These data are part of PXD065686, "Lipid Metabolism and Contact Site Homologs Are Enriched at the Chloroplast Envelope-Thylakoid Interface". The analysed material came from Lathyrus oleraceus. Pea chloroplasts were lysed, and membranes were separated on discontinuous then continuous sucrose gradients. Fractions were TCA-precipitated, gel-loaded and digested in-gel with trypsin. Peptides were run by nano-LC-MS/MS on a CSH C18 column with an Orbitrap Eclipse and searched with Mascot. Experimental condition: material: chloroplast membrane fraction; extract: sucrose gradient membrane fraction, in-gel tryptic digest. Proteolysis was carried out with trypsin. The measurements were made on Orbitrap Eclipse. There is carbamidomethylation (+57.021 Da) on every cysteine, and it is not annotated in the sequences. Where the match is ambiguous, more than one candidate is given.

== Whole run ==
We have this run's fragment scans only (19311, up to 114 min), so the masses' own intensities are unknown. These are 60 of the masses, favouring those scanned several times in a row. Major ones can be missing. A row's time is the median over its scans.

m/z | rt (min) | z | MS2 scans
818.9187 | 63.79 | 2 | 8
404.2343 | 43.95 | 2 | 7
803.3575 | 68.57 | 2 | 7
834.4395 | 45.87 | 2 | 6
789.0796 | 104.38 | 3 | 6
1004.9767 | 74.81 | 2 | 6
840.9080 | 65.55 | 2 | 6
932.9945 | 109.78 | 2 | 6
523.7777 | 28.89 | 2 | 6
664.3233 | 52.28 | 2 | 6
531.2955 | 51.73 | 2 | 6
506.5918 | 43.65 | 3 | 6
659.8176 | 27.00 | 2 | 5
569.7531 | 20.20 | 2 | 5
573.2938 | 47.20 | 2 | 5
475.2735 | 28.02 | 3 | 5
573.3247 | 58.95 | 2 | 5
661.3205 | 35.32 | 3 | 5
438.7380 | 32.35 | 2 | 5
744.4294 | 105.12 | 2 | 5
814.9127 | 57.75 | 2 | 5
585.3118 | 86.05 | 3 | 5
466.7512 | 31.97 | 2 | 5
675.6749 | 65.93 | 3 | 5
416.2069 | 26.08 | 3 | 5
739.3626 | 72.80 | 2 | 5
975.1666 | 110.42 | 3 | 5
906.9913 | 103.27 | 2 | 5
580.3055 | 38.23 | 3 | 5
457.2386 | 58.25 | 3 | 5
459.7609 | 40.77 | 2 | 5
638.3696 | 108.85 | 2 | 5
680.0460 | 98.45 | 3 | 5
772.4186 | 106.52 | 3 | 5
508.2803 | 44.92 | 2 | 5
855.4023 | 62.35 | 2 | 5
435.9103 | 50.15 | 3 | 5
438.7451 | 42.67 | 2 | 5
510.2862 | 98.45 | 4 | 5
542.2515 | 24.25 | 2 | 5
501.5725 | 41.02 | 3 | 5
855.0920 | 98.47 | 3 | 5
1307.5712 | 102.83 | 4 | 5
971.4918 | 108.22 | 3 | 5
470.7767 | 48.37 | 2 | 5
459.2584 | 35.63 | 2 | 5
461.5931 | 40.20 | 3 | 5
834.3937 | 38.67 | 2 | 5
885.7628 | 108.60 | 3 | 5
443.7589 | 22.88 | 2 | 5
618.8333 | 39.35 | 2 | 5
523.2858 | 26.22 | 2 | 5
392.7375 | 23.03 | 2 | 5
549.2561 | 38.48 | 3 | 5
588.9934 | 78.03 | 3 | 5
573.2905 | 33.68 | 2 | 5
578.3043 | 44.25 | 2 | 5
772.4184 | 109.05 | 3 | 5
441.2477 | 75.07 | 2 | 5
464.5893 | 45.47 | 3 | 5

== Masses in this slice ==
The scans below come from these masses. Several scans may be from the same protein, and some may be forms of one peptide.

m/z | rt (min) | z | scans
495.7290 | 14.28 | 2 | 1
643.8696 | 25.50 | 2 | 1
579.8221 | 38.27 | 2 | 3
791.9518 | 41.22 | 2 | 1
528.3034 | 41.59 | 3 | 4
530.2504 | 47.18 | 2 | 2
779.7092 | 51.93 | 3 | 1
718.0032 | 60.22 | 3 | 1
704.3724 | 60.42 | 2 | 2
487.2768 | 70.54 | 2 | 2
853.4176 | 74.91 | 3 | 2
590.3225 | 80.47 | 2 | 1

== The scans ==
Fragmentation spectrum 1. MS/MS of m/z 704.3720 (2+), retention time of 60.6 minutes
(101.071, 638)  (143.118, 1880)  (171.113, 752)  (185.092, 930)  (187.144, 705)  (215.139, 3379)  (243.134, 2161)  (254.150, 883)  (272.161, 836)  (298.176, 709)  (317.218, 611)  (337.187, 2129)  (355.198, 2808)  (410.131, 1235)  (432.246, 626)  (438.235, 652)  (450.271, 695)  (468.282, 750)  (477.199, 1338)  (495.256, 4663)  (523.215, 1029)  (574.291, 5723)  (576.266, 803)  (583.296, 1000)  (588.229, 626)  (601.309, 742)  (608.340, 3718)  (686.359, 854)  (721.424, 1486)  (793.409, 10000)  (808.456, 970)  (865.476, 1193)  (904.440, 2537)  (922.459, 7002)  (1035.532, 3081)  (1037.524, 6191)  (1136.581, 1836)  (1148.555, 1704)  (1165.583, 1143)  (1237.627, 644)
Suggested sequence: GLTTIEPTYDVAK
How sure: secure
Peak annotations: 317.218 (y3+); 432.246 (y4+); 793.409 (y7+); 922.459 (y8+); 1035.532 (y9+); 1136.581 (y10+); 1237.627 (y11+); 171.113 (b2+); 272.161 (b3+); 904.440 (y8-H2O+); 254.150 (b3-H2O+); 355.198 (b4-H2O+); 468.282 (b5-H2O+); 143.118 (a2+); 187.144 (int(LT-CO)); 215.139 (int(LT)); 243.134 (int(IE)); 477.199 (int(PTYD)); 576.266 (int(PTYDV))

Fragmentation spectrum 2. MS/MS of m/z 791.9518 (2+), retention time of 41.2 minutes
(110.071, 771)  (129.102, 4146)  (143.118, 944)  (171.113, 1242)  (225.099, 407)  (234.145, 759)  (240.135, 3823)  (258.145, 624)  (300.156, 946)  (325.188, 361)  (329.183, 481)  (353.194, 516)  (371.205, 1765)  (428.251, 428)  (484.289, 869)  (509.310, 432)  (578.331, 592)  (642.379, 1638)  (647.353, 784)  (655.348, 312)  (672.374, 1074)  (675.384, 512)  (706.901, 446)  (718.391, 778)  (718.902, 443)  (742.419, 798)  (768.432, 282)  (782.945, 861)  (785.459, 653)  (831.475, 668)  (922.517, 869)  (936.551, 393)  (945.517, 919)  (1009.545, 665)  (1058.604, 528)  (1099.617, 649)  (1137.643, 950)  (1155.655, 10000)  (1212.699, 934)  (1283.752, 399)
Suggested sequence: VAEKPLNLAYIHSK
How sure: secure
Peak annotations: 234.145 (y2+); 371.205 (y3+); 484.289 (y4+); 647.353 (y5+); 718.391 (y6+); 831.475 (y7+); 945.517 (y8+); 1058.604 (y9+); 1155.655 (y10+); 578.331 (y10++); 1283.752 (y11+); 642.379 (y11++); 706.901 (y12++); 742.419 (y13++); 171.113 (b2+); 300.156 (b3+); 428.251 (b4+); 936.551 (b9+); 1099.617 (b10+); 1212.699 (b11+); 675.384 (b12++); 718.902 (b13++); 129.102 (y1-H2O+); 353.194 (y3-H2O+); 1137.643 (y10-H2O+); 143.118 (a2+); 782.945 (prec-H2O++); 225.099 (int(HS)); 240.135 (int(EK-H2O)); 258.145 (int(EK)); 325.188 (int(PLN)); 329.183 (int(AEK)); 509.310 (int(PLNLA)); 672.374 (int(PLNLAY)); 110.071 (H immonium)

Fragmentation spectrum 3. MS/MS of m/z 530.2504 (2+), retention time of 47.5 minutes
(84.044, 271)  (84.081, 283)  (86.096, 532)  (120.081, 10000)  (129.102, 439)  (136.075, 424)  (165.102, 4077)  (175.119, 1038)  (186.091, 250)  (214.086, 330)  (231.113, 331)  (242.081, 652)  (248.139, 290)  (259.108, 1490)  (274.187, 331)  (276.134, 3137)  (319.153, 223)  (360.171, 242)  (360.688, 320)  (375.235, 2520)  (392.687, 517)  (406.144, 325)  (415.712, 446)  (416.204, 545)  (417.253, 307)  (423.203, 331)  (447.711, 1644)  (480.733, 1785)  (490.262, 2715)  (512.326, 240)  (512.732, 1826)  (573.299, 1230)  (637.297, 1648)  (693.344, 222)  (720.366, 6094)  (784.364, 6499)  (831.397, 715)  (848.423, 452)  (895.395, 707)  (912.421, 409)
Suggested sequence: FQFM[+15.9949]N[+0.9840]TVR
How sure: secure
Peak annotations: 175.119 (y1+); 274.187 (y2+); 375.235 (y3+); 490.262 (y4+); 637.297 (y5+); 319.153 (y5++); 784.364 (y6+); 392.687 (y6++); 912.421 (y7+); 276.134 (b2+); 423.203 (b3+); 573.299 (y5-CH4SO+); 720.366 (y6-CH4SO+); 360.688 (y6-CH4SO++); 848.423 (y7-CH4SO+); 895.395 (y7-NH3+); 447.711 (y7-H2O++); 259.108 (b2-NH3+); 248.139 (a2+); 84.044 (Q-NH3 immonium); 120.081 (F immonium)

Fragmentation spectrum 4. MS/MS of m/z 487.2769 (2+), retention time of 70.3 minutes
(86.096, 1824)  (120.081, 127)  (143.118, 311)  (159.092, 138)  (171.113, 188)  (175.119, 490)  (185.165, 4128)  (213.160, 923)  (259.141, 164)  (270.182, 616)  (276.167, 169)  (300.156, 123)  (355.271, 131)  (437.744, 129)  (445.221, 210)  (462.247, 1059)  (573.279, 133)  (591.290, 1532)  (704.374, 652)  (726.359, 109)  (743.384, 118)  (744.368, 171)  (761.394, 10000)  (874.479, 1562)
Suggested sequence: VLGLEWTR
How sure: secure
Peak annotations: 175.119 (y1+); 276.167 (y2+); 462.247 (y3+); 591.290 (y4+); 704.374 (y5+); 761.394 (y6+); 874.479 (y7+); 437.744 (y7++); 213.160 (b2+); 270.182 (b3+); 259.141 (y2-NH3+); 445.221 (y3-NH3+); 573.279 (y4-H2O+); 743.384 (y6-H2O+); 744.368 (y6-NH3+); 185.165 (a2+); 143.118 (int(LG-CO)); 171.113 (int(LG)); 300.156 (int(GLE)); 86.096 (L/I immonium); 159.092 (W immonium)

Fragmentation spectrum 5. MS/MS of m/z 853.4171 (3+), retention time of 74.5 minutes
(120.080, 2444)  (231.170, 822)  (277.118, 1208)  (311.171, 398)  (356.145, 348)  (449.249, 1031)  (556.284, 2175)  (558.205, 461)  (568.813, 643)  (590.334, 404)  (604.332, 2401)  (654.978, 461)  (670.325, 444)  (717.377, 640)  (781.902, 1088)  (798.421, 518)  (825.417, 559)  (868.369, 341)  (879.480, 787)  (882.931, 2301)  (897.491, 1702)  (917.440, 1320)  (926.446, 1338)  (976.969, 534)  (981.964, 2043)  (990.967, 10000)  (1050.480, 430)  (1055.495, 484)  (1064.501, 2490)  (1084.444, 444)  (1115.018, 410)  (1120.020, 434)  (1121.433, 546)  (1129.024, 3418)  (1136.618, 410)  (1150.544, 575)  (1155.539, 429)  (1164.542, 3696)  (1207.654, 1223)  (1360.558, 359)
Suggested sequence: no peptide assigned

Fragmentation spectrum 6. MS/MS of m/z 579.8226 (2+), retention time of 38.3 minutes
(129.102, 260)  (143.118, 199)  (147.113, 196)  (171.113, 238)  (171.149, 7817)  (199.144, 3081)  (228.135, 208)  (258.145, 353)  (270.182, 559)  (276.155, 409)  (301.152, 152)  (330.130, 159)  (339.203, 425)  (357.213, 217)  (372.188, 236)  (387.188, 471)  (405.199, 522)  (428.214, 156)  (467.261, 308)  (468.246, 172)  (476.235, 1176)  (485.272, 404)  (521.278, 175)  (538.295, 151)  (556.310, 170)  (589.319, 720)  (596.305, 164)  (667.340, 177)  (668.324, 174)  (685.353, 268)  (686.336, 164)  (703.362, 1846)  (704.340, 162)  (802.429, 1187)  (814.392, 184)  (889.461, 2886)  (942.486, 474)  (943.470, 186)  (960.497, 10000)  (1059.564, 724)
Suggested sequence: VVASVNLAEEK
How sure: secure
Peak annotations: 147.113 (y1+); 276.155 (y2+); 405.199 (y3+); 476.235 (y4+); 589.319 (y5+); 703.362 (y6+); 802.429 (y7+); 889.461 (y8+); 960.497 (y9+); 1059.564 (y10+); 199.144 (b2+); 270.182 (b3+); 357.213 (b4+); 129.102 (y1-H2O+); 258.145 (y2-H2O+); 387.188 (y3-H2O+); 685.353 (y6-H2O+); 686.336 (y6-NH3+); 942.486 (y9-H2O+); 943.470 (y9-NH3+); 521.278 (y10-H2O++); 339.203 (b4-H2O+); 171.149 (a2+); 143.118 (int(VA-CO)); 171.113 (int(VA)); 228.135 (int(NL)); 301.152 (int(SVN)); 330.130 (int(AEE)); 372.188 (int(ASVN)); 428.214 (int(NLAE))

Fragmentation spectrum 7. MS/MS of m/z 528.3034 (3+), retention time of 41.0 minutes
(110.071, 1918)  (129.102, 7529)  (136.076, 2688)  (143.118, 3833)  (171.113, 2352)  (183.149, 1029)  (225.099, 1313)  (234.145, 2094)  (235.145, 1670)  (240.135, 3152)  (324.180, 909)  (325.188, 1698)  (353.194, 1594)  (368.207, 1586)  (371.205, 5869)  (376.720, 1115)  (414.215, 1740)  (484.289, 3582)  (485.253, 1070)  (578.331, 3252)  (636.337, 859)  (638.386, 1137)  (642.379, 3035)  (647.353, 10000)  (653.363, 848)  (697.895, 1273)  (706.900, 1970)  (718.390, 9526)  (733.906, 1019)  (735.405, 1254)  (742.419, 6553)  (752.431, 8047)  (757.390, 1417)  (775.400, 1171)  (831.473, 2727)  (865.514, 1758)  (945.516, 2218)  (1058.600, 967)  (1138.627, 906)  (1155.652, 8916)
The same neutral mass as scan 2, at another charge and at about the same time. Shared peaks include scan 2's y7+, y8+, y9+, y10+, y10++, y11++, y12++ and y13++.
Suggested sequence: VAEKPLNLAYIHSK
How sure: secure
Peak annotations: 234.145 (y2+); 371.205 (y3+); 484.289 (y4+); 647.353 (y5+); 324.180 (y5++); 718.390 (y6+); 831.473 (y7+); 945.516 (y8+); 1058.600 (y9+); 1155.652 (y10+); 578.331 (y10++); 642.379 (y11++); 706.900 (y12++); 742.419 (y13++); 171.113 (b2+); 638.386 (b6+); 752.431 (b7+); 376.720 (b7++); 865.514 (b8+); 129.102 (y1-H2O+); 353.194 (y3-H2O+); 1138.627 (y10-NH3+); 697.895 (y12-H2O++); 733.906 (y13-NH3++); 735.405 (b7-NH3+); 368.207 (b7-NH3++); 143.118 (a2+); 225.099 (int(HS)); 325.188 (int(PLN)); 414.215 (int(YIH)); 485.253 (int(AYIH)); 110.071 (H immonium); 136.076 (Y immonium)

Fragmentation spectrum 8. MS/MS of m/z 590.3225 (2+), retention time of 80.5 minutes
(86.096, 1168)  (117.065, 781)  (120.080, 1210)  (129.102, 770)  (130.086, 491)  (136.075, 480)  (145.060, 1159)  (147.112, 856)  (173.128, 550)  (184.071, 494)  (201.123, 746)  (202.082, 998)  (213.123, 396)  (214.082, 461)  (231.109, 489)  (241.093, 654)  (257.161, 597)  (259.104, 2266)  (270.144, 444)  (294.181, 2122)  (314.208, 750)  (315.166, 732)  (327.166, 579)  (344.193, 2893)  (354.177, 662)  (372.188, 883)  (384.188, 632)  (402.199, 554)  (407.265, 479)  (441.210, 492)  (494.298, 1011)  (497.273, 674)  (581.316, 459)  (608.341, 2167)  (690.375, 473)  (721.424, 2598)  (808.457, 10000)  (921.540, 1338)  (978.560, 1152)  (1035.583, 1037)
Suggested sequence: SGGGLSLNSIFK
How sure: secure
Peak annotations: 147.112 (y1+); 294.181 (y2+); 407.265 (y3+); 494.298 (y4+); 608.341 (y5+); 721.424 (y6+); 808.457 (y7+); 921.540 (y8+); 978.560 (y9+); 1035.583 (y10+); 145.060 (b2+); 202.082 (b3+); 259.104 (b4+); 372.188 (b5+); 129.102 (y1-H2O+); 130.086 (y1-NH3+); 184.071 (b3-H2O+); 241.093 (b4-H2O+); 354.177 (b5-H2O+); 441.210 (b6-H2O+); 117.065 (a2+); 231.109 (a4+); 344.193 (a5+); 581.316 (prec-H2O++); 173.128 (int(LS-CO)); 201.123 (int(LS)); 314.208 (int(LSL)); 315.166 (int(SLN)); 402.199 (int(SLNS)); 86.096 (L/I immonium); 120.080 (F immonium)

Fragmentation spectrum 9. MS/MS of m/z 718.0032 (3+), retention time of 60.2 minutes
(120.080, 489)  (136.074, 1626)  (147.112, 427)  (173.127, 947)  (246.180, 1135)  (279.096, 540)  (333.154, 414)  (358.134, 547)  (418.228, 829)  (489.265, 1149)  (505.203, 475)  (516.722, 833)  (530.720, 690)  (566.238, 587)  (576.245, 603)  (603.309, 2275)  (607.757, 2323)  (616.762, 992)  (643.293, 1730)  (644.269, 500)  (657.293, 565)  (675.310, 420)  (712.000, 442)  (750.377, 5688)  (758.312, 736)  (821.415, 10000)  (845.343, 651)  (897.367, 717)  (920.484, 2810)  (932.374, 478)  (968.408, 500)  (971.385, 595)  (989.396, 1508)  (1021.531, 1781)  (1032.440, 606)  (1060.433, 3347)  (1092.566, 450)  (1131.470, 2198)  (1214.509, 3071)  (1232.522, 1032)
Suggested sequence: YDLDHNSSGAATVAFNAGDVK
How sure: secure
Peak annotations: 147.112 (y1+); 246.180 (y2+); 418.228 (y4+); 489.265 (y5+); 603.309 (y6+); 750.377 (y7+); 821.415 (y8+); 920.484 (y9+); 1021.531 (y10+); 1092.566 (y11+); 279.096 (b2+); 644.269 (b5+); 758.312 (b6+); 845.343 (b7+); 932.374 (b8+); 989.396 (b9+); 1060.433 (b10+); 530.720 (b10++); 1131.470 (b11+); 566.238 (b11++); 1232.522 (b12+); 616.762 (b12++); 971.385 (b9-H2O+); 1214.509 (b12-H2O+); 607.757 (b12-H2O++); 657.293 (b13-H2O++); 1032.440 (a10+); 712.000 (prec-H2O+++); 333.154 (int(AFN)); 358.134 (int(NAGD)); 120.080 (F immonium); 136.074 (Y immonium)

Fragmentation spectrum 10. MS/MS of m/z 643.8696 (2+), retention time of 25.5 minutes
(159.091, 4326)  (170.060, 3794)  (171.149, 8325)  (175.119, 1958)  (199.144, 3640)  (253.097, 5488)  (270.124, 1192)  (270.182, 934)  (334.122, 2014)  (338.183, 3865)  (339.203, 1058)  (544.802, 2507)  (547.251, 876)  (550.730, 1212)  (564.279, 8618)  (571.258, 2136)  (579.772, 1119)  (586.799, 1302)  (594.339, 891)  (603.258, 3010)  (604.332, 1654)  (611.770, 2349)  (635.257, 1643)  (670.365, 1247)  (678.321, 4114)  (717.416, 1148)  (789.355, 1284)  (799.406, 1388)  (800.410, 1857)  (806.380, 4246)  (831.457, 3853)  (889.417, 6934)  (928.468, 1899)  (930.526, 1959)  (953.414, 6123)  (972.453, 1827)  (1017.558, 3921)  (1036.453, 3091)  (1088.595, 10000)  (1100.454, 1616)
Against scan 6, the neutral mass is about 128.09 Da heavier. The peaks in common include scan 6's b2+ and b3+. Moved by the same mass: that scan's y4+ to 604.332 (y5+ here), y5+ to 717.416 (y6+ here), y6+ to 831.457 (y7+ here), y7+ to 930.526 (y8+ here), y8+ to 1017.558 (y9+ here).
Suggested sequence: VVASVNLAEEKK
How sure: secure
Peak annotations: 604.332 (y5+); 717.416 (y6+); 831.457 (y7+); 930.526 (y8+); 1017.558 (y9+); 1088.595 (y10+); 544.802 (y10++); 594.339 (y11++); 199.144 (b2+); 270.182 (b3+); 339.203 (b4-H2O+); 171.149 (a2+)
Likely interfering peptide: WM[+15.9949]M[+15.9949]QNPEYR/2 at m/z 643.77, with 175.119 (y1+); 334.122 (b2+); 338.183 (y2+); 564.279 (y4+); 678.321 (y5+); 806.380 (y6+); 953.414 (y7+); 1100.454 (y8+)

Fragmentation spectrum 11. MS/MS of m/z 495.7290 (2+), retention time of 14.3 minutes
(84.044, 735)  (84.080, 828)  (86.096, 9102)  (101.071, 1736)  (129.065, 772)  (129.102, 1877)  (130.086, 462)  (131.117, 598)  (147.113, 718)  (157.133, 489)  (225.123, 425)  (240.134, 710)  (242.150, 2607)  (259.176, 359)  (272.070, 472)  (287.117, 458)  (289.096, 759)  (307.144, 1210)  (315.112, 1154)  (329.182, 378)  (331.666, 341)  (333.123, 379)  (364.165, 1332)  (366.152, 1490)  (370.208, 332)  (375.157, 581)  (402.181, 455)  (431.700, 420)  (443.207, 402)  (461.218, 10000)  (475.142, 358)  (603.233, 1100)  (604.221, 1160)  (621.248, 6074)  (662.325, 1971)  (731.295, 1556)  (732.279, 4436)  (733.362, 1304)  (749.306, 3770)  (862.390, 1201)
Suggested sequence: GAIQCPGCK
How sure: secure
Peak annotations: 147.113 (y1+); 307.144 (y2+); 364.165 (y3+); 461.218 (y4+); 621.248 (y5+); 749.306 (y6+); 375.157 (y6++); 862.390 (y7+); 431.700 (y7++); 129.065 (b2+); 242.150 (b3+); 370.208 (b4+); 129.102 (y1-H2O+); 130.086 (y1-NH3+); 443.207 (y4-H2O+); 604.221 (y5-NH3+); 732.279 (y6-NH3+); 101.071 (a2+); 289.096 (int(QC)); 315.112 (int(CPG)); 402.181 (int(IQC)); 475.142 (int(CPGC)); 84.044 (Q-NH3 immonium); 84.080 (K-NH3 immonium); 86.096 (L/I immonium)

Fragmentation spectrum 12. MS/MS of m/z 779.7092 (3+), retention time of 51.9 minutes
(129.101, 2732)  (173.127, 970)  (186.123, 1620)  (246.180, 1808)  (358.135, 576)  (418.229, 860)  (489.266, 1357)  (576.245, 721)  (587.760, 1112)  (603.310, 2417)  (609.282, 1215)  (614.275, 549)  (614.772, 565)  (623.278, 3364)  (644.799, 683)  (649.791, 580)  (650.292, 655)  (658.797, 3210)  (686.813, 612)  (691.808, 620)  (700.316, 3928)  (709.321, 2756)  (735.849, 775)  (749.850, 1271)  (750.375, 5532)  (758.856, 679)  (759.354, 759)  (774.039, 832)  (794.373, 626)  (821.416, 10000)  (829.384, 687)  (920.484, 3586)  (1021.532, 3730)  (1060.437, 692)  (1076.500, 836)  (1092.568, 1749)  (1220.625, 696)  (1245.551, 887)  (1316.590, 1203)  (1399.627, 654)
Relative to scan 9, this peptide measures about 185.12 Da heavier. The peaks in common include scan 9's y4+, y5+, y6+, y7+, y8+, y9+, y10+ and y11+. Moved by the same mass, divided by the ion's charge: that scan's b5+ to 829.384 (b7+ here), b10+ to 1245.551 (b12+ here), b10++ to 623.278 (b12++ here), b11+ to 1316.590 (b13+ here), b11++ to 658.797 (b13++ here).
Suggested sequence: GKYDLDHNSSGAATVAFNAGDVK
How sure: secure
Peak annotations: 246.180 (y2+); 418.229 (y4+); 489.266 (y5+); 603.310 (y6+); 750.375 (y7+); 821.416 (y8+); 920.484 (y9+); 1021.532 (y10+); 1092.568 (y11+); 1220.625 (y13+); 1076.500 (y21++); 186.123 (b2+); 829.384 (b7+); 587.760 (b11++); 1245.551 (b12+); 623.278 (b12++); 1316.590 (b13+); 658.797 (b13++); 709.321 (b14++); 758.856 (b15++); 794.373 (b16++); 129.101 (y1-H2O+); 614.275 (b12-H2O++); 649.791 (b13-H2O++); 1399.627 (b14-H2O+); 700.316 (b14-H2O++); 749.850 (b15-H2O++); 774.039 (prec-NH3+++); 358.135 (int(NAGD)); 614.772 (b12-H2O++ 13C); 650.292 (b13-H2O++ 13C); 759.354 (b15++ 13C)

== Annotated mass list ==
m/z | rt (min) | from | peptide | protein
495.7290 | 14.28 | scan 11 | GAIQCPGCK | Uncharacterized protein (A0A9D4VX10)
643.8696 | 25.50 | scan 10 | VVASVNLAEEKK | OEP24
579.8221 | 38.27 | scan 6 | VVASVNLAEEK | OEP24
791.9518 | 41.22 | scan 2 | VAEKPLNLAYIHSK | OEP24
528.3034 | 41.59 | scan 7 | VAEKPLNLAYIHSK | OEP24
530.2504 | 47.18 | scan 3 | FQFM[+15.9949]N[+0.9840]TVR | OEP24
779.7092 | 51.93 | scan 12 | GKYDLDHNSSGAATVAFNAGDVK | OEP24
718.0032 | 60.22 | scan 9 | YDLDHNSSGAATVAFNAGDVK | OEP24
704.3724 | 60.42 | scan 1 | GLTTIEPTYDVAK | OEP24
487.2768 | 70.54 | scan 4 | VLGLEWTR | OEP24
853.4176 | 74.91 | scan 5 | no label | -
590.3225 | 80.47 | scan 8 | SGGGLSLNSIFK | Uncharacterized protein (A0A9D4VX10)

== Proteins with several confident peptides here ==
- Scans 1, 2, 3, 4, 6, 7, 9, 10 and 12: 8 peptides of Outer envelope pore protein 24, chloroplastic (OEP24, O49929). These scans cover residues 7-29, 71-92, 132-144, 171-178 and 188-199 of its 213 residues.
- Scans 8 and 11: 2 peptides of Uncharacterized protein (KIW84_076172, A0A9D4VX10). These scans cover residues 43-54 and 63-71 of its 115 residues.